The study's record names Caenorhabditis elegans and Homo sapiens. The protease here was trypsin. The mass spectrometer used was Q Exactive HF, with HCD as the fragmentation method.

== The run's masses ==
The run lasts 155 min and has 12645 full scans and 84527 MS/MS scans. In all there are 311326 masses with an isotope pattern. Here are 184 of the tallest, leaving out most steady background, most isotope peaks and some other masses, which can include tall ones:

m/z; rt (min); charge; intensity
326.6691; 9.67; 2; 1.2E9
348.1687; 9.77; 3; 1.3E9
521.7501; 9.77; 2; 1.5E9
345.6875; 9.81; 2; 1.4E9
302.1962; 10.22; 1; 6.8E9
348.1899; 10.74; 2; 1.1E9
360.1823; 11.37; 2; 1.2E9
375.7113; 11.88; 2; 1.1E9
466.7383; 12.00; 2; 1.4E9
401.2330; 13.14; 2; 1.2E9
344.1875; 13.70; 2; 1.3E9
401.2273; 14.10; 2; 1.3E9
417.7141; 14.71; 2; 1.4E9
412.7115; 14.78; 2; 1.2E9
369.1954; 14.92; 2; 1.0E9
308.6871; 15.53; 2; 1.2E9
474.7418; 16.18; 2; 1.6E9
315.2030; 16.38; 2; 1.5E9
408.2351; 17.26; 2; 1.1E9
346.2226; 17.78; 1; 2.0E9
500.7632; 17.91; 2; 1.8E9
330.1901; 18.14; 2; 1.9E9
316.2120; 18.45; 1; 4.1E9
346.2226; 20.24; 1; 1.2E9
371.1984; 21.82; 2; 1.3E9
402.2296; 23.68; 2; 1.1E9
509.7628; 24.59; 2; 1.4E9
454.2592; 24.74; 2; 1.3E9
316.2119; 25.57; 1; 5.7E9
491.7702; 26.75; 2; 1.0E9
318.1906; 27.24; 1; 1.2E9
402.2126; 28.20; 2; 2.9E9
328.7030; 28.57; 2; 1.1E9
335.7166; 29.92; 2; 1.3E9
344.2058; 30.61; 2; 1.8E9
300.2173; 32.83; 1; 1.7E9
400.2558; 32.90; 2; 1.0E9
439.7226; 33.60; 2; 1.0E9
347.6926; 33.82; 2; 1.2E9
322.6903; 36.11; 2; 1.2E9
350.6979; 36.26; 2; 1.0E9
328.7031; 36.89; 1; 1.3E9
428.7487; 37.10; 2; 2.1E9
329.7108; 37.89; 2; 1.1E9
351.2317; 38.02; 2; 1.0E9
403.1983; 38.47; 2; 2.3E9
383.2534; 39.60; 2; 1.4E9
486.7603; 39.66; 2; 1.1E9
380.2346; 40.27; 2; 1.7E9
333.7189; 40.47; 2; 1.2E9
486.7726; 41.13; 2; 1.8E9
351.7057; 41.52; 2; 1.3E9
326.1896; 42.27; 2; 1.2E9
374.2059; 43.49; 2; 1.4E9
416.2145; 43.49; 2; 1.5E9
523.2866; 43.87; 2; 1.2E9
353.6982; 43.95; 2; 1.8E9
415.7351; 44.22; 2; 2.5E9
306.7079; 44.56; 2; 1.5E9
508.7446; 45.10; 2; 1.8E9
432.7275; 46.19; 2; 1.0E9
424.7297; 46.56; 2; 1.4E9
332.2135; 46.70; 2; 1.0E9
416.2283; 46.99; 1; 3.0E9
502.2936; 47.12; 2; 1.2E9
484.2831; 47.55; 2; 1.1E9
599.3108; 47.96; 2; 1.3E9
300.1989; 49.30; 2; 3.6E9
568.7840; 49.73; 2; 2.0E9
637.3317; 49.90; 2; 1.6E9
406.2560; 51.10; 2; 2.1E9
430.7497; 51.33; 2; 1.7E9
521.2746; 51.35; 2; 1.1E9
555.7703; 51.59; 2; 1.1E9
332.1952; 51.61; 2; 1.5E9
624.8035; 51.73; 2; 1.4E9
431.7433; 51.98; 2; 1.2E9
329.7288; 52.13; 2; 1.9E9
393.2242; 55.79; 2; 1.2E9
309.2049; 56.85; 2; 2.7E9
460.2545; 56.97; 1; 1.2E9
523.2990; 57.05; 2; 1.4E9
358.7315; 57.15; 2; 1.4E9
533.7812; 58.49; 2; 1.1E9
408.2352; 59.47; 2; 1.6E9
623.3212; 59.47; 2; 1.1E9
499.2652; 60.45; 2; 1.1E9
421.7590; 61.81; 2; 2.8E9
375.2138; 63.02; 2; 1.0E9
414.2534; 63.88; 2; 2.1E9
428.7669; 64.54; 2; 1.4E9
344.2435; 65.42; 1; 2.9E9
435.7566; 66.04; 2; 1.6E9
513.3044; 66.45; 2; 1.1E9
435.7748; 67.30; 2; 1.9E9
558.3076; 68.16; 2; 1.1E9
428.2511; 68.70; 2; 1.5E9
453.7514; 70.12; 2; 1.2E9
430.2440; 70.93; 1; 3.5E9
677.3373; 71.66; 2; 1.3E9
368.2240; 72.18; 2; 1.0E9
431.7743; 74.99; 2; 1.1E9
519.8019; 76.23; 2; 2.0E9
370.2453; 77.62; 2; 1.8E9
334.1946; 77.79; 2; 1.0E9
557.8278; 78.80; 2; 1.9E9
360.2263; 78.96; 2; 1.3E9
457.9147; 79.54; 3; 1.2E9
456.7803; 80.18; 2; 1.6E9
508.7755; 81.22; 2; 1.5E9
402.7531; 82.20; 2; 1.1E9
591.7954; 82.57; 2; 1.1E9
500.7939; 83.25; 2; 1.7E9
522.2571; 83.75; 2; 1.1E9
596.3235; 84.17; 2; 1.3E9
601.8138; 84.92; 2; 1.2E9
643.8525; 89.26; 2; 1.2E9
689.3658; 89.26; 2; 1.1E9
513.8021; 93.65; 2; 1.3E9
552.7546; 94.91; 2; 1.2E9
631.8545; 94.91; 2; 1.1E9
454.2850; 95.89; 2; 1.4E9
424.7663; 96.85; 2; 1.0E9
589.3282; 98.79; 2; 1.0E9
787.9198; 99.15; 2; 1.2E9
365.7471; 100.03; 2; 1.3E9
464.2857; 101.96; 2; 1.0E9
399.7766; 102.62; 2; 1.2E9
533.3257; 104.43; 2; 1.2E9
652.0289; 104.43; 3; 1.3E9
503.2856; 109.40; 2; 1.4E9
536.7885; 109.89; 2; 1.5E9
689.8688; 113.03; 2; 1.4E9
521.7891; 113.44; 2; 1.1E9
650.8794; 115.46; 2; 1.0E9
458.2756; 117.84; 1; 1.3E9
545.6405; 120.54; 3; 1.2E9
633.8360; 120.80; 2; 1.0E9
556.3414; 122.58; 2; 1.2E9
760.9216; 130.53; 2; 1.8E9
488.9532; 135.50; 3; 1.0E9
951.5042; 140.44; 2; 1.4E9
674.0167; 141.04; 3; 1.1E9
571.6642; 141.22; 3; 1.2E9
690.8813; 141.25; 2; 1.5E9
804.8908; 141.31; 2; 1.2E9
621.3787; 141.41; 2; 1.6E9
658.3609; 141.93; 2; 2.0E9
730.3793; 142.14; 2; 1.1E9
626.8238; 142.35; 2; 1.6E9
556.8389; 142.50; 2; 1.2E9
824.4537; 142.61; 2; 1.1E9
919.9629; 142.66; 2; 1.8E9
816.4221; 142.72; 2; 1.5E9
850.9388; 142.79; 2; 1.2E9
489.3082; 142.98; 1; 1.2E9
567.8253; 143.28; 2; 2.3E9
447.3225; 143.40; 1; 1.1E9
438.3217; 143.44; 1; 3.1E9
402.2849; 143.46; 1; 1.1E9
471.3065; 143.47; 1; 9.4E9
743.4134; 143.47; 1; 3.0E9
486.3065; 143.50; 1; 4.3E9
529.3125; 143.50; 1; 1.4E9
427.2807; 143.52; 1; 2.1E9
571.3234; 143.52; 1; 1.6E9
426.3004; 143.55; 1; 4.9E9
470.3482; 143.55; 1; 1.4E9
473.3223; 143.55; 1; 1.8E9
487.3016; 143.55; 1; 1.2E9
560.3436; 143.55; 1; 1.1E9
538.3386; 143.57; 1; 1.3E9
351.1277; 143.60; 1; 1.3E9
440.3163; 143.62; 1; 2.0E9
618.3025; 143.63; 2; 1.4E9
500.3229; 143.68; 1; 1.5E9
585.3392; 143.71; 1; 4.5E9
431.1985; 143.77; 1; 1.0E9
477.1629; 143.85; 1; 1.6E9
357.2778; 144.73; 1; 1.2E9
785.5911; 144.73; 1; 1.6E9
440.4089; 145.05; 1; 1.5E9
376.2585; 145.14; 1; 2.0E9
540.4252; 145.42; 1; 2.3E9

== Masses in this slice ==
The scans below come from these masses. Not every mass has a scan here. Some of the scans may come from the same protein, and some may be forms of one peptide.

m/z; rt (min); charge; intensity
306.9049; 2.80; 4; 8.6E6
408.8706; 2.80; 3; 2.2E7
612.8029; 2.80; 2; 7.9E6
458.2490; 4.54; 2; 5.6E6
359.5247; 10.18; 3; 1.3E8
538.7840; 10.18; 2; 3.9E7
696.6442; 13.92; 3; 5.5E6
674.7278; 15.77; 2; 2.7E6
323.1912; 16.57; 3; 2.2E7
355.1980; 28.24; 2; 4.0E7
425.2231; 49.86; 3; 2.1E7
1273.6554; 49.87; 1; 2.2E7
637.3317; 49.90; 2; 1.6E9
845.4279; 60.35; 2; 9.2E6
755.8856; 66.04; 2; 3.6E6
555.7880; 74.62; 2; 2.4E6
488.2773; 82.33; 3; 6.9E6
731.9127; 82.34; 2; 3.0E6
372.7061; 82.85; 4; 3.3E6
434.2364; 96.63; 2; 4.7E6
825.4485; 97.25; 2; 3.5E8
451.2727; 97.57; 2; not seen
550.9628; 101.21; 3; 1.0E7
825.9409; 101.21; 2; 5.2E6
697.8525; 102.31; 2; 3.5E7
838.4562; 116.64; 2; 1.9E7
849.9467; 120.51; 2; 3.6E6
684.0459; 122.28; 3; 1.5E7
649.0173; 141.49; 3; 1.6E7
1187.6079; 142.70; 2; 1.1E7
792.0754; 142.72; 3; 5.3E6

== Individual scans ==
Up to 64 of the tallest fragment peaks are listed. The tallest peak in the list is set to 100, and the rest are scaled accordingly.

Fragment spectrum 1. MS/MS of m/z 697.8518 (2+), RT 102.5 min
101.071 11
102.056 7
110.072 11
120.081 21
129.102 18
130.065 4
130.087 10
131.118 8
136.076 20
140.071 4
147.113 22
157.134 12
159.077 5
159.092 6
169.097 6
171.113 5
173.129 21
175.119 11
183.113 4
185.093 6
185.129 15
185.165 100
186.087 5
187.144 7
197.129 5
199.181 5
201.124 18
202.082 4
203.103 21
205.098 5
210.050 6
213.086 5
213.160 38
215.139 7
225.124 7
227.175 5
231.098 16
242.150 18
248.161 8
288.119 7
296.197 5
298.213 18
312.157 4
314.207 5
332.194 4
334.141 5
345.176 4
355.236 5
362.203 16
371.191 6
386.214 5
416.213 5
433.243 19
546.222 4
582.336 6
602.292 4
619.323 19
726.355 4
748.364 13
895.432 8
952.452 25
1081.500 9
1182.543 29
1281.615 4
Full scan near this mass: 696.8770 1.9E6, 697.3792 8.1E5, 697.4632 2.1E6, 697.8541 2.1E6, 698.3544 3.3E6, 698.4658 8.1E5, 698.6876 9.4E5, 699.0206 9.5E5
Putative IDs: {"IVTEGFEWANTK": 0.99}
Source protein: T-complex protein 1 subunit zeta (cct-6, P46550)
Marked peaks:
- 147.113: y1
- 248.161: y2
- 362.203: y3
- 433.243: y4
- 619.323: y5
- 748.364: y6
- 895.432: y7
- 952.452: y8
- 1081.500: y9
- 1182.543: y10
- 1281.615: y11
- 213.160: b2
- 314.207: b3
- 129.102: y1-H2O
- 130.087: y1-NH3
- 345.176: y3-NH3
- 416.213: y4-NH3
- 602.292: y5-NH3
- 296.197: b3-H2O
- 185.165: a2
- 173.129: VT-CO internal
- 183.113: VT-H2O internal
- 186.087: AN internal
- 201.124: VT internal
- 203.103: TE-CO internal
- 205.098: GF internal
- 213.086: TE-H2O internal
- 231.098: TE internal
- 288.119: TEG internal
- 334.141: EGF internal
- 102.056: immonium E
- 120.081: immonium F
- 159.092: immonium W

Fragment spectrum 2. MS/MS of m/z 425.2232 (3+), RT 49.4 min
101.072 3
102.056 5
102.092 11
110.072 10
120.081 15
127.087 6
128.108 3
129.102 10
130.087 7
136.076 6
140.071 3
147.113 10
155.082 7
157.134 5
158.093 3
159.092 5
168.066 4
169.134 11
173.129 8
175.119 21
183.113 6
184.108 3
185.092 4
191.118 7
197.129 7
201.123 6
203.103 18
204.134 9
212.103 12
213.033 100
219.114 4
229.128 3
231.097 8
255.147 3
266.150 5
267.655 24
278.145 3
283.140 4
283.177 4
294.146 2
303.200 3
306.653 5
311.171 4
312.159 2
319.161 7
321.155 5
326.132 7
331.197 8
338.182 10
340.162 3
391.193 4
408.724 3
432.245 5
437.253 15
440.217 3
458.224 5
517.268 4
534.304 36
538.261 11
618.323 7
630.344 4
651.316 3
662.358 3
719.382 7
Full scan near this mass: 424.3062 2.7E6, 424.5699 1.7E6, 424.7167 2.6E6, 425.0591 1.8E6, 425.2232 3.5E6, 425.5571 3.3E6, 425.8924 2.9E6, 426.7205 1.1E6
Putative IDs: {"VTEAGPGGAPVYR": 0.99}
Source protein: Plectin/eS10 N-terminal domain-containing protein (rps-10, O01869)
Marked peaks:
- 175.119: y1
- 338.182: y2
- 437.253: y3
- 534.304: y4
- 267.655: y4++
- 662.358: y6
- 719.382: y7
- 408.724: y8++
- 201.123: b2
- 458.224: b5
- 158.093: y1-NH3
- 321.155: y2-NH3
- 183.113: b2-H2O
- 312.159: b3-H2O
- 440.217: b5-H2O
- 651.316: b8-H2O
- 173.129: a2
- 212.103: GPG internal
- 283.140: AGPG internal
- 102.056: immonium E
- 136.076: immonium Y

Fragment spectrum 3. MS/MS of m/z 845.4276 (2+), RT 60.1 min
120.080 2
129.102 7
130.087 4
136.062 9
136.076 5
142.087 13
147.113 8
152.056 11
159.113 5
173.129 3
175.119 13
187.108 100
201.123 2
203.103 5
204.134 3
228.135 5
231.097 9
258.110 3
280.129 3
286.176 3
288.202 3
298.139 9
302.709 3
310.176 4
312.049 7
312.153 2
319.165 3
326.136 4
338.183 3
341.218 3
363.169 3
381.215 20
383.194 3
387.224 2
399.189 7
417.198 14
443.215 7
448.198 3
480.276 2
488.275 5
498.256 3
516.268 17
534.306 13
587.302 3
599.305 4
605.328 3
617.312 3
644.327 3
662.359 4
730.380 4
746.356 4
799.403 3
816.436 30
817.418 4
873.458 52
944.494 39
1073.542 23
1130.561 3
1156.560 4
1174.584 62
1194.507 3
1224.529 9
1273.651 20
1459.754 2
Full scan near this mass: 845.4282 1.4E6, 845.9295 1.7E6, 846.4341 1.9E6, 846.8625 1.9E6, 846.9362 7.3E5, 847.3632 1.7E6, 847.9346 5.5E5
Compared with scan 2, the neutral mass is about 416.19 Da heavier. Recurring here: that scan's y1, y2, y4 and y6. Moved by the same mass: scan 2's b2 to 617.312 (b5 here).
Putative IDs: {"TEK(cm)VTEAGPGGAPVYR": 0.75}
Source protein: Plectin/eS10 N-terminal domain-containing protein (rps-10, O01869), if the peptide is right
Marked peaks:
- 175.119: y1
- 338.183: y2
- 534.306: y4
- 662.359: y6
- 816.436: y8
- 873.458: y9
- 944.494: y10
- 1073.542: y11
- 1174.584: y12
- 1273.651: y13
- 1459.754: y14
- 730.380: y14++
- 231.097: b2
- 417.198: b3
- 516.268: b4
- 617.312: b5
- 746.356: b6
- 1156.560: b12
- 799.403: y8-NH3
- 399.189: b3-H2O
- 498.256: b4-H2O
- 599.305: b5-H2O
- 203.103: a2
- 488.275: a4
- 173.129: VT-CO internal
- 201.123: VT internal
- 258.110: EAG internal
- 286.176: K(cm)V internal
- 387.224: K(cm)VT internal
- 136.076: immonium Y

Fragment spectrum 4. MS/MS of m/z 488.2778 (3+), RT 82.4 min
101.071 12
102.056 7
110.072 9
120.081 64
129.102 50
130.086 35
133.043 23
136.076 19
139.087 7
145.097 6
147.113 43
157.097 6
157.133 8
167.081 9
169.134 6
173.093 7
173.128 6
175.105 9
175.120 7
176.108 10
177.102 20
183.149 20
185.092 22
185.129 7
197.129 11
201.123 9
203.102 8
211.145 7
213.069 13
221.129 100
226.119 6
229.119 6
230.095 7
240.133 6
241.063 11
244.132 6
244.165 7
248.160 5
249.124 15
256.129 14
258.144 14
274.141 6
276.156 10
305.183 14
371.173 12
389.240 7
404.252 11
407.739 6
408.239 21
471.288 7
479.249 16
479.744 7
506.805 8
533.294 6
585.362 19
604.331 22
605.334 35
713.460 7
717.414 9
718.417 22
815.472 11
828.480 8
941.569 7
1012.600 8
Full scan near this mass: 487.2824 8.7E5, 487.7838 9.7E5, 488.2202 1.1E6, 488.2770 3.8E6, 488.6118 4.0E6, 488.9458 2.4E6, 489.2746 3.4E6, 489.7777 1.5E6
Putative IDs: {"TFTTALDKPVIEK": 0.99}
Source protein: Aldehyde dehydrogenase (alh-4, A0A486WWU7)
Marked peaks:
- 147.113: y1
- 276.156: y2
- 389.240: y3
- 585.362: y5
- 713.460: y6
- 828.480: y7
- 941.569: y8
- 471.288: y8++
- 1012.600: y9
- 506.805: y9++
- 249.124: b2
- 129.102: y1-H2O
- 130.086: y1-NH3
- 258.144: y2-H2O
- 479.744: b9-NH3++
- 221.129: a2
- 145.097: TA-CO internal
- 157.133: AL-CO internal
- 169.134: PV-CO internal
- 173.093: TA internal
- 185.092: TT-H2O internal
- 185.129: AL internal
- 197.129: PV internal
- 201.123: LD-CO internal
- 203.102: TT internal
- 229.119: LD internal
- 244.132: DK internal
- 256.129: TTA-H2O internal
- 274.141: TTA internal
- 102.056: immonium E
- 120.081: immonium F

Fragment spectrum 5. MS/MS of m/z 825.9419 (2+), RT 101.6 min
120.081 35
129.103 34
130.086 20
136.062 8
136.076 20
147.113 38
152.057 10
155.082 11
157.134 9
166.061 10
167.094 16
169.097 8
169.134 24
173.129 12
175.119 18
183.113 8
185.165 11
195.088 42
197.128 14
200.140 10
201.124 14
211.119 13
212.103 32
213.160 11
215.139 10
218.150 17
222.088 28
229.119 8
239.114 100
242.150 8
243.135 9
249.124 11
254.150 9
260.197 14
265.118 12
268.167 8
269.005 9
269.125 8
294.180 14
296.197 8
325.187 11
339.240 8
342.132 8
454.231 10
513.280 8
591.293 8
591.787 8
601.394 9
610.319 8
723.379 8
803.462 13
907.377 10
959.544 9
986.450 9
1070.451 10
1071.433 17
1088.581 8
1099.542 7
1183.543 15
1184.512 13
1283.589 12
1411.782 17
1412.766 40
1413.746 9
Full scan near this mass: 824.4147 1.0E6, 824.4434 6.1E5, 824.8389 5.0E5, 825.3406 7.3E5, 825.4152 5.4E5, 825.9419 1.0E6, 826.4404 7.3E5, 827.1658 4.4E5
Putative IDs: {"THPNIEGVSN(deam)LEVIK": 0.95}
Source protein: Plectin/eS10 N-terminal domain-containing protein (rps-10, O01869)
Marked peaks:
- 147.113: y1
- 260.197: y2
- 601.394: y5
- 803.462: y7
- 959.544: y9
- 1088.581: y10
- 1412.766: y13
- 239.114: b2
- 129.103: y1-H2O
- 130.086: y1-NH3
- 211.119: a2
- 325.187: PNI internal
- 454.231: PNIE internal
- 610.319: PNIEGV internal

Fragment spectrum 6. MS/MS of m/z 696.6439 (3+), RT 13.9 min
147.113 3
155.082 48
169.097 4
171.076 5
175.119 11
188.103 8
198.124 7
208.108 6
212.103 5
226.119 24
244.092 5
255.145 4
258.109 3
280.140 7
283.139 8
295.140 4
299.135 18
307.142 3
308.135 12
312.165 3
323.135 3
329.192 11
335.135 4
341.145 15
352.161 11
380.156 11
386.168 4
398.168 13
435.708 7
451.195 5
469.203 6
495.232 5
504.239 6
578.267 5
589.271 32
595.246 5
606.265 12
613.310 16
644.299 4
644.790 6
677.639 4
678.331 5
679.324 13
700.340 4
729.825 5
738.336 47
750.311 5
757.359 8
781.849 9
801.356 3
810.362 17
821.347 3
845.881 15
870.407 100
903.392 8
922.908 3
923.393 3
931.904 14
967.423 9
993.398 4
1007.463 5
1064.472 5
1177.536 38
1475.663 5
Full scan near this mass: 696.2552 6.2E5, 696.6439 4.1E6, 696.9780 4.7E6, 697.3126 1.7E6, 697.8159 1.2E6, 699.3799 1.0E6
Putative IDs: {"GPAGDAGSP(ox)GQP(ox)GHP(ox)GSP(ox)GNPGR": 0.70}
Source protein: Nematode cuticle collagen N-terminal domain-containing protein (col-143, O17038), if the peptide is right
Marked peaks:
- 175.119: y1
- 329.192: y3
- 613.310: y6
- 700.340: y7
- 757.359: y8
- 870.407: y9
- 435.708: y9++
- 1007.463: y10
- 504.239: y10++
- 1177.536: y12
- 589.271: y12++
- 1475.663: y15
- 738.336: y15++
- 781.849: y16++
- 810.362: y17++
- 845.881: y18++
- 903.392: y19++
- 931.904: y20++
- 967.423: y21++
- 677.639: y22+++
- 155.082: b2
- 226.119: b3
- 283.139: b4
- 398.168: b5
- 469.203: b6
- 312.165: y3-NH3
- 495.232: y10-H2O++
- 644.299: y13-H2O++
- 644.790: y13-NH3++
- 729.825: y15-NH3++
- 801.356: y17-H2O++
- 922.908: y20-H2O++
- 923.393: y20-NH3++
- 208.108: b3-H2O
- 380.156: b5-H2O
- 451.195: b6-H2O
- 595.246: b8-H2O
- 198.124: a3
- 255.145: a4
- 169.097: PA internal
- 171.076: P(ox)G internal
- 212.103: NP internal
- 244.092: AGD internal
- 258.109: GSP(ox) internal
- 299.135: P(ox)GQ internal
- 308.135: P(ox)GH internal
- 341.145: PAGD internal
- 386.168: SP(ox)GQ internal
- 606.265: P(ox)GQP(ox)GH internal

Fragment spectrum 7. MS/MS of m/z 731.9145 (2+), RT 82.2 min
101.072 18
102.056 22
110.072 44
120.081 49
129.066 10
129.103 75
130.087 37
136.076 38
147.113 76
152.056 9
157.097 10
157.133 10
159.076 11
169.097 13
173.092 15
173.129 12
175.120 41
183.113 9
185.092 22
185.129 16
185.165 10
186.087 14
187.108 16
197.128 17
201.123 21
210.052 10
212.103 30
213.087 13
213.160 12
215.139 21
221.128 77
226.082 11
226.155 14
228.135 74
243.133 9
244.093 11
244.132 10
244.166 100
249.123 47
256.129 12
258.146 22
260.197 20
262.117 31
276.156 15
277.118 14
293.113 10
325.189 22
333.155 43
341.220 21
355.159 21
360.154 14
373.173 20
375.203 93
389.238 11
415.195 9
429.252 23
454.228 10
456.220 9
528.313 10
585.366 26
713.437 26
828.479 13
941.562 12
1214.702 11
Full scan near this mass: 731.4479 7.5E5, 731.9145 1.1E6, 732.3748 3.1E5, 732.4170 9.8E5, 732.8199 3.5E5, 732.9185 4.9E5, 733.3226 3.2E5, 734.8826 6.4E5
Same neutral mass as scan 4, in a different charge state and at about the same time. Shared peaks include that scan's b2, y1, y2, y3, y5, y7 and y8.
Putative IDs: {"TFTTALDKPVIEK": 0.99}
Source protein: Aldehyde dehydrogenase (alh-4, A0A486WWU7)
Marked peaks:
- 147.113: y1
- 276.156: y2
- 389.238: y3
- 585.366: y5
- 828.479: y7
- 941.562: y8
- 1214.702: y11
- 249.123: b2
- 129.103: y1-H2O
- 130.087: y1-NH3
- 258.146: y2-H2O
- 221.128: a2
- 102.056: immonium E
- 120.081: immonium F

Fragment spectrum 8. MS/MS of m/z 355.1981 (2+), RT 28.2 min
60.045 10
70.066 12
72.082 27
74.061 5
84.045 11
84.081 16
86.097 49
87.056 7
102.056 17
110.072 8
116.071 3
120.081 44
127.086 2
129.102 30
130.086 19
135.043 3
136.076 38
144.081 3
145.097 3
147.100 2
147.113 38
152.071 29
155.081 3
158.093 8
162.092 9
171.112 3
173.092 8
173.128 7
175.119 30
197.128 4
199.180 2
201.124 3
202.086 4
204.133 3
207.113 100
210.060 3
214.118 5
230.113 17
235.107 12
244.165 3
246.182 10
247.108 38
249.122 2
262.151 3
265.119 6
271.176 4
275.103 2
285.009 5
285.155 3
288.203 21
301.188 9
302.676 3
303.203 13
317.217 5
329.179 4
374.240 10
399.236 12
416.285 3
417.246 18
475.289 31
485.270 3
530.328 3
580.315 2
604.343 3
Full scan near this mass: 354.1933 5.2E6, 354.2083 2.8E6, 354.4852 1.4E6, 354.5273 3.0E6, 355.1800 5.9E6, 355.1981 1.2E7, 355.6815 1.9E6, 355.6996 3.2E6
Putative IDs: unassigned

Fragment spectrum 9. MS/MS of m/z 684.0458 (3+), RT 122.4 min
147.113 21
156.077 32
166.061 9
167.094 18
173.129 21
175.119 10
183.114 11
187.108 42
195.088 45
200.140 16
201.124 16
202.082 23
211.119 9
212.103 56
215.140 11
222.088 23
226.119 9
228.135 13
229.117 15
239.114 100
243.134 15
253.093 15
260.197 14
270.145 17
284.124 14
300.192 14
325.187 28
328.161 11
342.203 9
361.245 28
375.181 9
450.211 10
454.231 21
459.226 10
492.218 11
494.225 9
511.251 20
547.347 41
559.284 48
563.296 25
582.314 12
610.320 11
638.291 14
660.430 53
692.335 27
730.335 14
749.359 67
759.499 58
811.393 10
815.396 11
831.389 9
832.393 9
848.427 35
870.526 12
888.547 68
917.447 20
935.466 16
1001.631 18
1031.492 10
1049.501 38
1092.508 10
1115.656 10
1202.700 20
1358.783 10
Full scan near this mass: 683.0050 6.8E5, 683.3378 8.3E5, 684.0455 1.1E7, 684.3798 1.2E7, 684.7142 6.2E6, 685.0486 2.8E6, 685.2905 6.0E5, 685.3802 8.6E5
Compared with scan 5, the neutral mass is about 399.25 Da heavier. The peaks in common include scan 5's b2, y1 and y2. Moved by the same mass: scan 5's y7 to 1202.700 (y10 here), y9 to 1358.783 (y12 here).
Putative IDs: {"THPNIEGVSNLEVIK(cm)TLK": 0.75}
Source protein: Plectin/eS10 N-terminal domain-containing protein (rps-10, O01869), if the peptide is right
Marked peaks:
- 147.113: y1
- 260.197: y2
- 361.245: y3
- 547.347: y4
- 660.430: y5
- 759.499: y6
- 888.547: y7
- 1001.631: y8
- 1115.656: y9
- 1202.700: y10
- 1358.783: y12
- 239.114: b2
- 450.211: b4
- 563.296: b5
- 692.335: b6
- 749.359: b7
- 375.181: b7++
- 848.427: b8
- 935.466: b9
- 1049.501: b10
- 870.526: y7-H2O
- 831.389: b8-NH3
- 917.447: b9-H2O
- 459.226: b9-H2O++
- 1031.492: b10-H2O
- 211.119: a2
- 187.108: VS internal
- 200.140: NI-CO internal
- 201.124: EV-CO internal
- 202.082: SN internal
- 212.103: PN internal
- 215.140: TL internal
- 228.135: NI internal
- 229.117: EV internal
- 243.134: IE internal
- 300.192: IK(cm) internal
- 325.187: PNI internal
- 342.203: LEV internal
- 454.231: PNIE internal
- 511.251: PNIEG internal
- 610.320: PNIEGV internal
- 832.393: b8-NH3 isotope

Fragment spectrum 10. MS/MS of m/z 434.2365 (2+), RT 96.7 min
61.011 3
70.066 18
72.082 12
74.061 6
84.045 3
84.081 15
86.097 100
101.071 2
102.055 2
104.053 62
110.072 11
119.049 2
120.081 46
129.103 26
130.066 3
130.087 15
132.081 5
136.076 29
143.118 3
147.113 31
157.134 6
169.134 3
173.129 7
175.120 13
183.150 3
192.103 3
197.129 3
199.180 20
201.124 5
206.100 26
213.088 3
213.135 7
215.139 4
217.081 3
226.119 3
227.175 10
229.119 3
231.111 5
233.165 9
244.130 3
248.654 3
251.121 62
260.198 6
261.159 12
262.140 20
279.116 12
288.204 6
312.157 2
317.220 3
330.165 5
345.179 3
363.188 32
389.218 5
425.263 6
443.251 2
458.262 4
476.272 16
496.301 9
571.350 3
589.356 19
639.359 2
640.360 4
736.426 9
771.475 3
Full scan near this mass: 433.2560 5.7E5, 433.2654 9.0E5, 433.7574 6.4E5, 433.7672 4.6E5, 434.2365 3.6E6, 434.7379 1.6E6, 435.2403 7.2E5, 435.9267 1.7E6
Putative IDs: {"MFLLTDK": 0.98}
Source protein: Probable prefoldin subunit 1 (pfd-1, Q17827)
Marked peaks:
- 147.113: y1
- 262.140: y2
- 363.188: y3
- 476.272: y4
- 589.356: y5
- 736.426: y6
- 279.116: b2
- 129.103: y1-H2O
- 130.087: y1-NH3
- 244.130: y2-H2O
- 345.179: y3-H2O
- 458.262: y4-H2O
- 571.350: y5-H2O
- 251.121: a2
- 197.129: LT-H2O internal
- 199.180: LL-CO internal
- 215.139: LT internal
- 217.081: TD internal
- 227.175: LL internal
- 233.165: FL-CO internal
- 261.159: FL internal
- 312.157: LTD-H2O internal
- 330.165: LTD internal
- 443.251: LLTD internal
- 74.061: immonium T
- 84.081: immonium K-NH3
- 86.097: immonium L/I
- 104.053: immonium M
- 120.081: immonium F

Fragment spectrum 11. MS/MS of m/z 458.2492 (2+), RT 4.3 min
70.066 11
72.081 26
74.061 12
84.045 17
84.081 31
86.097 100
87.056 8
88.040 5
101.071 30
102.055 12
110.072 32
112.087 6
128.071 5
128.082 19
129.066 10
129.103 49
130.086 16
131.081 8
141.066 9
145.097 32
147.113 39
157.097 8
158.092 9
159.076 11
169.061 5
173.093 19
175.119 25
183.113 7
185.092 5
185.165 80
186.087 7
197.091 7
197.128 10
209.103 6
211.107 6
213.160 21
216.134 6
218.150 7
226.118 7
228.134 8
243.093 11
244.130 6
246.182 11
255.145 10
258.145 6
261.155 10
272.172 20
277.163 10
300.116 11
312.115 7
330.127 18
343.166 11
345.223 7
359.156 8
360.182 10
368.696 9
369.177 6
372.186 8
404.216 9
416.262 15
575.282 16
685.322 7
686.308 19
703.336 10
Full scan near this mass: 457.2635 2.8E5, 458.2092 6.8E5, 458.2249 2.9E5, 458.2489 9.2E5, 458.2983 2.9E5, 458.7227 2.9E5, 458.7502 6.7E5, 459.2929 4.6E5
Putative IDs: {"IVQGEQNK": 0.95}
Source protein: Probable prefoldin subunit 1 (pfd-1, Q17827)
Marked peaks:
- 147.113: y1
- 261.155: y2
- 575.282: y5
- 703.336: y6
- 213.160: b2
- 129.103: y1-H2O
- 130.086: y1-NH3
- 244.130: y2-NH3
- 372.186: y3-NH3
- 685.322: y6-H2O
- 686.308: y6-NH3
- 343.166: y6-H2O++
- 185.165: a2
- 72.081: immonium V
- 84.045: immonium E-H2O
- 84.081: immonium K-NH3
- 86.097: immonium L/I
- 87.056: immonium N
- 101.071: immonium Q
- 102.055: immonium E

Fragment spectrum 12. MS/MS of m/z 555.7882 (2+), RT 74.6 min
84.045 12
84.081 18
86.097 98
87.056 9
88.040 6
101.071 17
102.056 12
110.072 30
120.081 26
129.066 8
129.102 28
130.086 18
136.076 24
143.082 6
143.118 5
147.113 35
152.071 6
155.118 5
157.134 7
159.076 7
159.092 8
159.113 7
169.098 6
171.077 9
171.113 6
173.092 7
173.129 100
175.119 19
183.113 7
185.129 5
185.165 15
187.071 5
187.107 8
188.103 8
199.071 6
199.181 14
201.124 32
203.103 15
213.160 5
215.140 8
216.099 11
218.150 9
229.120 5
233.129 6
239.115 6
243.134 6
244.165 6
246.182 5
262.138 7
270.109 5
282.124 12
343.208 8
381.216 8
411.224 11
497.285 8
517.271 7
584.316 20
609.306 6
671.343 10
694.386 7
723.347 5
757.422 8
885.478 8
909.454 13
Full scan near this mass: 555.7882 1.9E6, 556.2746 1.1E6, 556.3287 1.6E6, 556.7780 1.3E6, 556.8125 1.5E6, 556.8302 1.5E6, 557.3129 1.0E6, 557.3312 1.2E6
Putative IDs: {"SLDTAIEYAK": 0.99}
Source protein: Putative hydroxypyruvate isomerase (C05D11.5, Q11185)
Marked peaks:
- 147.113: y1
- 218.150: y2
- 381.216: y3
- 694.386: y6
- 201.124: b2
- 129.102: y1-H2O
- 130.086: y1-NH3
- 183.113: b2-H2O
- 173.129: a2
- 84.045: immonium E-H2O
- 84.081: immonium K-NH3
- 86.097: immonium L/I
- 88.040: immonium D
- 102.056: immonium E
- 136.076: immonium Y

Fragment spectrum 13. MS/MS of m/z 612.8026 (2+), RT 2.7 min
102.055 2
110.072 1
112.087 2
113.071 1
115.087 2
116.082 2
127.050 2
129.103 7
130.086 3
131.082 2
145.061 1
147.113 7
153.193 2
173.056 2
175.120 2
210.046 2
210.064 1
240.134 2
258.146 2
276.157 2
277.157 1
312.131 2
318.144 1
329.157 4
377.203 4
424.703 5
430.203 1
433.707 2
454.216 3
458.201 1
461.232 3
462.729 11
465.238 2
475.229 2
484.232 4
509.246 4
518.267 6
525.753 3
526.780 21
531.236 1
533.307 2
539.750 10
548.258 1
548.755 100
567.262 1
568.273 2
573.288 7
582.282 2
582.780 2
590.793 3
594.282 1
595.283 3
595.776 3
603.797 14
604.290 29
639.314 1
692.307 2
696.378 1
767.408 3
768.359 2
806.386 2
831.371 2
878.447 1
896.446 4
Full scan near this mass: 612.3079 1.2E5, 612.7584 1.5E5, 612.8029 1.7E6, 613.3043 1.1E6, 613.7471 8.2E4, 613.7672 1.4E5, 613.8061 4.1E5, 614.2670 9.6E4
Putative IDs: {"GDREAYRTEK": 0.99}
Source protein: Plectin/eS10 N-terminal domain-containing protein (rps-10, O01869)
Marked peaks:
- 147.113: y1
- 276.157: y2
- 377.203: y3
- 533.307: y4
- 696.378: y5
- 767.408: y6
- 896.446: y7
- 526.780: y8++
- 173.056: b2
- 329.157: b3
- 458.201: b4
- 692.307: b6
- 424.703: b7++
- 475.229: b8++
- 539.750: b9++
- 129.103: y1-H2O
- 130.086: y1-NH3
- 258.146: y2-H2O
- 878.447: y7-H2O
- 518.267: y8-NH3++
- 312.131: b3-NH3
- 831.371: b7-NH3
- 531.236: b9-NH3++
- 145.061: a2
- 430.203: a4
- 603.797: prec-H2O++
- 604.290: prec-NH3++
- 102.055: immonium E
- 112.087: immonium R-NH3

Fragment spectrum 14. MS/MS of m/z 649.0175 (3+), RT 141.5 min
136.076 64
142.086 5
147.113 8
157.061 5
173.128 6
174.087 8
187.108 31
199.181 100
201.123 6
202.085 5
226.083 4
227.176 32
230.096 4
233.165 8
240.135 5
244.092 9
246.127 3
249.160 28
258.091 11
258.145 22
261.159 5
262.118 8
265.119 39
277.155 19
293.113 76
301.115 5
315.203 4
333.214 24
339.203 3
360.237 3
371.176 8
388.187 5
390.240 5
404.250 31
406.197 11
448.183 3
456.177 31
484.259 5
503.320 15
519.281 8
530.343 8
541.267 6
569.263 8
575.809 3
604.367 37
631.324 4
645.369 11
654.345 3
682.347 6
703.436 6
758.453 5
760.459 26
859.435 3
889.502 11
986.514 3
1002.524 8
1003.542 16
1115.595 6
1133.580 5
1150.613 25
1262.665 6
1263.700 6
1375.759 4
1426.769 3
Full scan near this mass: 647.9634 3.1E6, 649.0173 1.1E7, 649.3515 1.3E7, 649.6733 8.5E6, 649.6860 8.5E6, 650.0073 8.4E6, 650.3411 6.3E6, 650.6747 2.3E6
Putative IDs: {"LIYEYLFNEGVTVAK(cm)K": 0.70}
Source protein: Plectin/eS10 N-terminal domain-containing protein (rps-10, O01869), if the peptide is right
Marked peaks:
- 147.113: y1
- 333.214: y2
- 404.250: y3
- 503.320: y4
- 604.367: y5
- 703.436: y6
- 760.459: y7
- 889.502: y8
- 1003.542: y9
- 1150.613: y10
- 575.809: y10++
- 1263.700: y11
- 1426.769: y12
- 227.176: b2
- 390.240: b3
- 519.281: b4
- 682.347: b5
- 315.203: y2-H2O
- 986.514: y9-NH3
- 1133.580: y10-NH3
- 199.181: a2
- 173.128: VT-CO internal
- 201.123: VT internal
- 226.083: NE-H2O internal
- 233.165: LF-CO internal
- 244.092: NE internal
- 249.160: IY-CO internal
- 258.145: AK(cm) internal
- 261.159: LF internal
- 262.118: FN internal
- 265.119: YE-CO internal
- 277.155: IY internal
- 293.113: YE internal
- 301.115: NEG internal
- 388.187: IYE-H2O internal
- 406.197: IYE internal
- 448.183: FNEG internal
- 456.177: YEY internal
- 569.263: IYEY internal
- 136.076: immonium Y

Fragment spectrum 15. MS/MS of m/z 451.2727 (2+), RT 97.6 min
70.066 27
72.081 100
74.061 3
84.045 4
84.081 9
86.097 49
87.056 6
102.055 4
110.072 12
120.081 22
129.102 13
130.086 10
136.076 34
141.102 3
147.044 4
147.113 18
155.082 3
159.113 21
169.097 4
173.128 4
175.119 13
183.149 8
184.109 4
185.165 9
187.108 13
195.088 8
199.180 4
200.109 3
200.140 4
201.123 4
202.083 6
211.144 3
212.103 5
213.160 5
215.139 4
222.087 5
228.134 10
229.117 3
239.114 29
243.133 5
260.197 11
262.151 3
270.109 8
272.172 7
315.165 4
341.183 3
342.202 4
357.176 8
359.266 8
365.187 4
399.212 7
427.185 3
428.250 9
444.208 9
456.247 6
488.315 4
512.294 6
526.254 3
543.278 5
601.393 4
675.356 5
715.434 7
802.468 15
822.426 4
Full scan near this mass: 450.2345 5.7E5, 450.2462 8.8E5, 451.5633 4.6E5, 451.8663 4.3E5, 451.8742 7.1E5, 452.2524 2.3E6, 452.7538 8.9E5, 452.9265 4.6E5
Compared with scan 5, the neutral mass is about 749.34 Da lighter. Shared peaks include that scan's y1, y2 and y5.
Putative IDs: {"VSNLEVIK": 0.99}
Source protein: Plectin/eS10 N-terminal domain-containing protein (rps-10, O01869)
Marked peaks:
- 147.113: y1
- 260.197: y2
- 359.266: y3
- 601.393: y5
- 715.434: y6
- 802.468: y7
- 187.108: b2
- 543.278: b5
- 129.102: y1-H2O
- 130.086: y1-NH3
- 169.097: b2-H2O
- 526.254: b5-NH3
- 159.113: a2
- 185.165: VI-CO internal
- 200.140: NL-CO internal
- 201.123: EV-CO internal
- 202.083: SN internal
- 213.160: VI internal
- 215.139: LE-CO internal
- 228.134: NL internal
- 229.117: EV internal
- 243.133: LE internal
- 315.165: SNL internal
- 342.202: LEV internal
- 357.176: NLE internal
- 444.208: SNLE internal
- 456.247: NLEV internal
- 72.081: immonium V
- 84.045: immonium E-H2O
- 84.081: immonium K-NH3
- 86.097: immonium L/I
- 87.056: immonium N
- 102.055: immonium E

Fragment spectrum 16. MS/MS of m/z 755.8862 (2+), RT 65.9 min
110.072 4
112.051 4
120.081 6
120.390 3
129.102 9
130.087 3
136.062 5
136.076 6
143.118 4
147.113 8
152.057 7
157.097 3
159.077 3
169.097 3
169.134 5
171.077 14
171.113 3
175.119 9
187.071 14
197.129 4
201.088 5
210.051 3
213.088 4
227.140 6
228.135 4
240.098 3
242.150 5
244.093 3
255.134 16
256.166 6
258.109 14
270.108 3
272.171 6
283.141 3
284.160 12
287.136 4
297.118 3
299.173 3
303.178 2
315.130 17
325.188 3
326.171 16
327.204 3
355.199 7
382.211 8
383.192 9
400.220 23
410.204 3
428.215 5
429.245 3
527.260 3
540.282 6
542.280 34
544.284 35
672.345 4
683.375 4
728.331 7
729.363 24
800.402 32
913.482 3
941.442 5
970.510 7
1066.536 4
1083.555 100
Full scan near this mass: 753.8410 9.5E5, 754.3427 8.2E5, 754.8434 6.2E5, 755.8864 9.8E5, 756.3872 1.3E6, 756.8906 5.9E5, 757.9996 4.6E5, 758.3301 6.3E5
Putative IDs: {"GEAGLP(ox)GIAGQPGSGAR": 0.90}
Source protein: Nematode cuticle collagen N-terminal domain-containing protein (col-143, O17038)
Marked peaks:
- 175.119: y1
- 303.178: y3
- 544.284: y6
- 672.345: y7
- 729.363: y8
- 800.402: y9
- 913.482: y10
- 970.510: y11
- 1083.555: y12
- 542.280: y12++
- 187.071: b2
- 258.109: b3
- 315.130: b4
- 428.215: b5
- 527.260: y6-NH3
- 1066.536: y12-NH3
- 240.098: b3-H2O
- 297.118: b4-H2O
- 410.204: b5-H2O
- 159.077: a2
- 287.136: a4
- 400.220: a5
- 143.118: GL-CO internal
- 171.077: P(ox)G internal
- 171.113: GL internal
- 201.088: EA internal
- 227.140: LP(ox) internal
- 242.150: AGL internal
- 283.141: GQP internal
- 284.160: GLP(ox) internal
- 299.173: GIAG internal
- 355.199: AGLP(ox) internal
- 540.282: P(ox)GIAGQ internal

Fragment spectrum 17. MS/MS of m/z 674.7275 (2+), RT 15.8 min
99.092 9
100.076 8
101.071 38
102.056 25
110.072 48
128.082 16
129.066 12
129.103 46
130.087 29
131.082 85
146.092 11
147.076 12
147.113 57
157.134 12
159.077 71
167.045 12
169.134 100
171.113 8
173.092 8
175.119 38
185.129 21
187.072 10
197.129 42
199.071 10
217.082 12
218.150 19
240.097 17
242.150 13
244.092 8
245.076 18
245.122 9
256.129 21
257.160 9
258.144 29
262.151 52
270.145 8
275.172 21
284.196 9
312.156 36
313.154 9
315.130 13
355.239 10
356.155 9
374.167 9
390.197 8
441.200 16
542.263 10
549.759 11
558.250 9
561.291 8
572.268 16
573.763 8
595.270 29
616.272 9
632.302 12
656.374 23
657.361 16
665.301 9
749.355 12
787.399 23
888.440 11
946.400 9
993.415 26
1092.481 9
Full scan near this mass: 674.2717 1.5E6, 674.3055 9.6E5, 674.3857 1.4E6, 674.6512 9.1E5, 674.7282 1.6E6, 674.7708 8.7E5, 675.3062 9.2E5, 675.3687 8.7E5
Putative IDs: no peptide assigned

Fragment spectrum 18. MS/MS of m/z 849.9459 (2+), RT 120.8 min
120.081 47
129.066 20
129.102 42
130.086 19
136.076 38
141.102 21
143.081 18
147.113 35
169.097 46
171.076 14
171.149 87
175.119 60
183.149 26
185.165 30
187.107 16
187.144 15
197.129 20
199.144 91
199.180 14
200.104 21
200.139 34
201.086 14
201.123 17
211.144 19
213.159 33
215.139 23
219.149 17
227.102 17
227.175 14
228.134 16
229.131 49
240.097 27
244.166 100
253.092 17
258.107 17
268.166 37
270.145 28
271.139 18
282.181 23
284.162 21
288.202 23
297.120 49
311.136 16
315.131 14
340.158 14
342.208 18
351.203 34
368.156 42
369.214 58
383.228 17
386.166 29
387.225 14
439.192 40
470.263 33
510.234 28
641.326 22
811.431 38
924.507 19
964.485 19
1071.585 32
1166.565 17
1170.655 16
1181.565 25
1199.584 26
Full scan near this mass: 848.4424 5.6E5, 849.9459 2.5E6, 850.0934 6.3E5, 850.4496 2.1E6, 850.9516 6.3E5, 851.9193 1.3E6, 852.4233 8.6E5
Putative IDs: {"EQGAAAVFIGIGNPEPK isolated at M+1": 0.90}
Source protein: Dihydropyrimidine dehydrogenase [NADP(+)] (dpyd-1, Q18164)
Marked peaks:
- 147.113: y1
- 244.166: y2
- 470.263: y4
- 641.326: y6
- 811.431: y8
- 924.507: y9
- 1071.585: y10
- 1170.655: y11
- 258.107: b2
- 315.131: b3
- 386.166: b4
- 129.102: y1-H2O
- 130.086: y1-NH3
- 240.097: b2-H2O
- 297.120: b3-H2O
- 368.156: b4-H2O
- 439.192: b5-H2O
- 510.234: b6-H2O
- 200.104: GAA internal
- 228.134: GIG internal
- 271.139: GAAA internal
- 120.081: immonium F

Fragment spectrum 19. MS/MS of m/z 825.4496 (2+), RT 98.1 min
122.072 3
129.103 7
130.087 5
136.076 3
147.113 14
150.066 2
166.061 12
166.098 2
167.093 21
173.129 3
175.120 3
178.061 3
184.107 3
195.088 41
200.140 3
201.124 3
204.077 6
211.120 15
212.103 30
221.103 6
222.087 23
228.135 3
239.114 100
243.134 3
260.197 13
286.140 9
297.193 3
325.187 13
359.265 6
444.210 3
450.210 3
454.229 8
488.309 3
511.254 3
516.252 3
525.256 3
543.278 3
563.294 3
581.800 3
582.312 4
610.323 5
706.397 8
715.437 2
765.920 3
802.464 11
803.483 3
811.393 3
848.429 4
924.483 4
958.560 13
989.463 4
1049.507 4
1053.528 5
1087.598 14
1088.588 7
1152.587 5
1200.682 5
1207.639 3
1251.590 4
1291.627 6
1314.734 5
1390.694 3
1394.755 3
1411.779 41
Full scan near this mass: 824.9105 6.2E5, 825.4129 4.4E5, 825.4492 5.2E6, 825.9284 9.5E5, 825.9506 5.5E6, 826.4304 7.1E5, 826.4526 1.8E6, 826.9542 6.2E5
Relative to scan 5, this peptide measures about 0.98 Da lighter. The peaks in common include that scan's b2, y1 and y2. Shifted by that mass: scan 5's y7 to 802.464, y9 to 958.560, y10 to 1087.598, y13 to 1411.779.
Putative IDs: {"THPNIEGVSNLEVIK": 0.99}
Source protein: Plectin/eS10 N-terminal domain-containing protein (rps-10, O01869)
Marked peaks:
- 147.113: y1
- 260.197: y2
- 359.265: y3
- 488.309: y4
- 715.437: y6
- 802.464: y7
- 958.560: y9
- 1087.598: y10
- 1200.682: y11
- 1314.734: y12
- 1411.779: y13
- 706.397: y13++
- 239.114: b2
- 450.210: b4
- 563.294: b5
- 848.429: b8
- 1049.507: b10
- 525.256: b10++
- 581.800: b11++
- 1291.627: b12
- 1390.694: b13
- 129.103: y1-H2O
- 130.087: y1-NH3
- 1394.755: y13-NH3
- 765.920: y14-H2O++
- 221.103: b2-H2O
- 516.252: b10-H2O++
- 211.120: a2
- 184.107: PN-CO internal
- 200.140: NI-CO internal
- 212.103: PN internal
- 228.135: NI internal
- 243.134: IE internal
- 286.140: EGV internal
- 325.187: PNI internal
- 444.210: SNLE internal
- 454.229: PNIE internal
- 511.254: PNIEG internal
- 610.323: PNIEGV internal

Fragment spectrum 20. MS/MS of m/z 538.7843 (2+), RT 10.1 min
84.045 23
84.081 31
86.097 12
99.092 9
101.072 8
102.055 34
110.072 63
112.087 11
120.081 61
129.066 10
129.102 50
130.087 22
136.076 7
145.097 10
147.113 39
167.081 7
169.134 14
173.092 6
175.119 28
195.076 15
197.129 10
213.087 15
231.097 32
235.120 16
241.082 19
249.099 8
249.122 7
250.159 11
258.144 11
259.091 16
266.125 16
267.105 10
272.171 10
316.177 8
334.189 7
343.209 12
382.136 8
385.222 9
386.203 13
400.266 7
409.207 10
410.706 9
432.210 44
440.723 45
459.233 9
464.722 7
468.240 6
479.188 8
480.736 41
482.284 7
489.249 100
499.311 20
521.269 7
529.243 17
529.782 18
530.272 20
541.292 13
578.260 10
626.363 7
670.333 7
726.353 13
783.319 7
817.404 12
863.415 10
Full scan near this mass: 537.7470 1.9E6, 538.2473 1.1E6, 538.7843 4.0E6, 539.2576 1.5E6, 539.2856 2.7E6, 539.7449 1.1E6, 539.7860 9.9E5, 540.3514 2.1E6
Putative IDs: {"VPHEDRAPR": 0.99}
Source protein: Plectin/eS10 N-terminal domain-containing protein (rps-10, O01869)
Marked peaks:
- 175.119: y1
- 272.171: y2
- 343.209: y3
- 499.311: y4
- 250.159: y4++
- 440.723: y7++
- 489.249: y8++
- 197.129: b2
- 334.189: b3
- 578.260: b5
- 482.284: y4-NH3
- 726.353: y6-NH3
- 863.415: y7-NH3
- 432.210: y7-NH3++
- 480.736: y8-NH3++
- 316.177: b3-H2O
- 169.134: a2
- 529.782: prec-H2O++
- 530.272: prec-NH3++
- 235.120: PH internal
- 382.136: HED internal
- 479.188: PHED internal
- 84.045: immonium E-H2O
- 102.055: immonium E
- 110.072: immonium H
- 112.087: immonium R-NH3

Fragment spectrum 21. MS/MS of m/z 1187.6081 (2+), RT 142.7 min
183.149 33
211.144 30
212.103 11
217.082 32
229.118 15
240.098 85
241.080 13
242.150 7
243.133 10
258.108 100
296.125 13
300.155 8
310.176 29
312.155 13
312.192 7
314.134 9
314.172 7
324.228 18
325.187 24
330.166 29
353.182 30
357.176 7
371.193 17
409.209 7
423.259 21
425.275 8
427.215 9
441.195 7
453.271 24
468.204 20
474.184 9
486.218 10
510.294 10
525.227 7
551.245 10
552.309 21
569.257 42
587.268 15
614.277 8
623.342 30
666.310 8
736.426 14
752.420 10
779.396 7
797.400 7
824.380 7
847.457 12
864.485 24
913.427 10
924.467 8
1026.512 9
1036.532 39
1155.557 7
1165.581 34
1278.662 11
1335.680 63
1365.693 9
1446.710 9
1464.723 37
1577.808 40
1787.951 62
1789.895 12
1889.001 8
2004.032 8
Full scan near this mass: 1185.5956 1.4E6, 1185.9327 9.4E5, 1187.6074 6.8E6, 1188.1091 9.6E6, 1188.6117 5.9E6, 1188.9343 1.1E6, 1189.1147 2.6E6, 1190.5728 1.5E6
Putative IDs: {"EQIDTPILEGLEGDQLAELYK": 0.99}
Source protein: Nucleosome assembly protein 1-like 1 (nap-1, Q19007)
Marked peaks:
- 310.176: y2
- 423.259: y3
- 552.309: y4
- 623.342: y5
- 736.426: y6
- 864.485: y7
- 1036.532: y9
- 1165.581: y10
- 1278.662: y11
- 1335.680: y12
- 1464.723: y13
- 1577.808: y14
- 1787.951: y16
- 1889.001: y17
- 2004.032: y18
- 258.108: b2
- 371.193: b3
- 486.218: b4
- 587.268: b5
- 797.400: b7
- 847.457: y7-NH3
- 1446.710: y13-H2O
- 240.098: b2-H2O
- 241.080: b2-NH3
- 353.182: b3-H2O
- 468.204: b4-H2O
- 569.257: b5-H2O
- 666.310: b6-H2O
- 779.396: b7-H2O
- 183.149: PI-CO internal
- 211.144: PI internal
- 217.082: DT internal
- 229.118: ID internal
- 242.150: QI internal
- 243.133: LE internal
- 296.125: DTP-H2O internal
- 300.155: LEG internal
- 312.155: IDT-H2O internal
- 312.192: TPI internal
- 314.134: DTP internal
- 314.172: LAE internal
- 324.228: PIL internal
- 330.166: IDT internal
- 357.176: QID internal
- 425.275: TPIL internal
- 453.271: PILE internal
- 510.294: PILEG internal

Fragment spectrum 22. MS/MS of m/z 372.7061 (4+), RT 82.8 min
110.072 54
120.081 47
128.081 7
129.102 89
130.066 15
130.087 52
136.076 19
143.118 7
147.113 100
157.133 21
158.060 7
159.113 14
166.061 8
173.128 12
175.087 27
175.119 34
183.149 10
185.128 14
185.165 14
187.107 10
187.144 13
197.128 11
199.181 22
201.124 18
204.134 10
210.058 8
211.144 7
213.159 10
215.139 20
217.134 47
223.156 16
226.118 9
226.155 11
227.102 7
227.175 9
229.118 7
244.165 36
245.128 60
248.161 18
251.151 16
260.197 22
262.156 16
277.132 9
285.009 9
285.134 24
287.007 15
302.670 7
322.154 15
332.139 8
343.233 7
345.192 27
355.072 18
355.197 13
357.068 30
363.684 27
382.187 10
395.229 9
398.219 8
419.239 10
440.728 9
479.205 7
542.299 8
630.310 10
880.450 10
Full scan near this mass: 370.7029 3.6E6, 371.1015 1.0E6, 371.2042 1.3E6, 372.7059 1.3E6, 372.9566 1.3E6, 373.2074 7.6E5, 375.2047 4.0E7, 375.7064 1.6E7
Putative IDs: {"IPFHIHLEEQPK": 0.90}
Source protein: Amidohydrolase-related domain-containing protein (cpin-1, Q20166)
Marked peaks:
- 147.113: y1
- 244.165: y2
- 630.310: y5
- 880.450: y7
- 440.728: y7++
- 211.144: b2
- 129.102: y1-H2O
- 130.087: y1-NH3
- 226.155: y2-H2O
- 355.197: y3-NH3
- 363.684: y6-NH3++
- 183.149: a2
- 382.187: PFH internal
- 398.219: FHI internal
- 110.072: immonium H
- 120.081: immonium F

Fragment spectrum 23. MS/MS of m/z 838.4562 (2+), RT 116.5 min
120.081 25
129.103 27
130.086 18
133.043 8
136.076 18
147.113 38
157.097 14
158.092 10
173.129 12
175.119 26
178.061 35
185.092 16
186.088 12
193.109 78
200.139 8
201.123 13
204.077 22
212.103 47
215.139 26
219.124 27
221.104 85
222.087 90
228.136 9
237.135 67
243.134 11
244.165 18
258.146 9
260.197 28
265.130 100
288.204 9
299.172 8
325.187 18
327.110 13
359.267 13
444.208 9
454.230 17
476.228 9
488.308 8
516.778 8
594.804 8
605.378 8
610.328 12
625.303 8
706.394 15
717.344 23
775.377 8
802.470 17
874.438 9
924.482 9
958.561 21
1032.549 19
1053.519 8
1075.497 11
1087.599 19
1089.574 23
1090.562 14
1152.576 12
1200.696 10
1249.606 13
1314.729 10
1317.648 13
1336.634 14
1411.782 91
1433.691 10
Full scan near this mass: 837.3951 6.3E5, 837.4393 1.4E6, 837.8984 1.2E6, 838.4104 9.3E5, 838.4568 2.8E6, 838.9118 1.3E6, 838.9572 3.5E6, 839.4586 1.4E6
Relative to scan 19, the neutral mass is about 26.01 Da heavier. The peaks in common include scan 19's y4, y7, y9, y10, y11, y12, y13 and y13++. Shifted by that mass, divided by the ion's charge: that scan's b2 to 265.130, b4 to 476.228, b8 to 874.438, b11++ to 594.804, b12 to 1317.648.
Putative IDs: {"(+26)-THPNIEGVSNLEVIK": 0.75}
Source protein: Plectin/eS10 N-terminal domain-containing protein (rps-10, O01869), if the peptide is right
Marked peaks:
- 147.113: y1
- 260.197: y2
- 359.267: y3
- 488.308: y4
- 802.470: y7
- 958.561: y9
- 1087.599: y10
- 1200.696: y11
- 1314.729: y12
- 1411.782: y13
- 706.394: y13++
- 265.130: b2
- 476.228: b4
- 775.377: b7
- 874.438: b8
- 594.804: b11++
- 1317.648: b12
- 129.103: y1-H2O
- 130.086: y1-NH3
- 237.135: a2
- 325.187: PNI internal
- 444.208: SNLE internal
- 454.230: PNIE internal

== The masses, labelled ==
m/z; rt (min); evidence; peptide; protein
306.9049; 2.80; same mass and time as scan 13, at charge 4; GDREAYRTEK; rps-10
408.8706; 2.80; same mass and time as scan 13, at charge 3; GDREAYRTEK; rps-10
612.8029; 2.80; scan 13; GDREAYRTEK; rps-10
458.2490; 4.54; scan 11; IVQGEQNK; pfd-1
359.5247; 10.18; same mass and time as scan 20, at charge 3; VPHEDRAPR; rps-10
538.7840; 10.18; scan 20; VPHEDRAPR; rps-10
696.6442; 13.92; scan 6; GPAGDAGSP(ox)GQP(ox)GHP(ox)GSP(ox)GNPGR (uncertain); col-143, if the peptide is right
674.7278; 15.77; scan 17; unknown; -
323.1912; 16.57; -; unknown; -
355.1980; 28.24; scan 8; unknown; -
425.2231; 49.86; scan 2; VTEAGPGGAPVYR; rps-10
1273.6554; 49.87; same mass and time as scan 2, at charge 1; VTEAGPGGAPVYR; rps-10
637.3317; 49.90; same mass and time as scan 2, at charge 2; VTEAGPGGAPVYR; rps-10
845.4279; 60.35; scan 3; TEK(cm)VTEAGPGGAPVYR (uncertain); rps-10, if the peptide is right
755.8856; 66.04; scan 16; GEAGLP(ox)GIAGQPGSGAR; col-143
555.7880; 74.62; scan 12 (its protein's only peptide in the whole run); SLDTAIEYAK; C05D11.5 (rests on one peptide)
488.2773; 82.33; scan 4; TFTTALDKPVIEK; alh-4
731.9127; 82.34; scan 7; TFTTALDKPVIEK; alh-4
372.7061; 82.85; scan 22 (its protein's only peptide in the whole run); IPFHIHLEEQPK; cpin-1 (rests on one peptide)
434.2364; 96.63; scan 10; MFLLTDK; pfd-1
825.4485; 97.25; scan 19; THPNIEGVSNLEVIK; rps-10
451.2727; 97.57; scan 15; VSNLEVIK; rps-10
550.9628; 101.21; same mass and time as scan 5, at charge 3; THPNIEGVSN(deam)LEVIK; rps-10
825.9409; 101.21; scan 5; THPNIEGVSN(deam)LEVIK; rps-10
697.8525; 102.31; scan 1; IVTEGFEWANTK; cct-6
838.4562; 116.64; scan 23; (+26)-THPNIEGVSNLEVIK (uncertain); rps-10, if the peptide is right
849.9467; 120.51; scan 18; EQGAAAVFIGIGNPEPK isolated at M+1; dpyd-1
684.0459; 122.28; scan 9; THPNIEGVSNLEVIK(cm)TLK (uncertain); rps-10, if the peptide is right
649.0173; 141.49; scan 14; LIYEYLFNEGVTVAK(cm)K (uncertain); rps-10, if the peptide is right
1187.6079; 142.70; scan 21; EQIDTPILEGLEGDQLAELYK; nap-1
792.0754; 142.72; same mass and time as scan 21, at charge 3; EQIDTPILEGLEGDQLAELYK; nap-1

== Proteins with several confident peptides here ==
- Scans 2, 5, 13, 15, 19 and 20: 5 peptides of Plectin/eS10 N-terminal domain-containing protein (rps-10, O01869). These scans cover residues 31-45, 101-109 and 116-138 of its 149 residues. Scans 3, 9, 14 and 23 may belong here too.
- Scans 10 and 11: 2 peptides of Probable prefoldin subunit 1 (pfd-1, Q17827). These scans cover residues 24-31 and 64-70 of its 117 residues.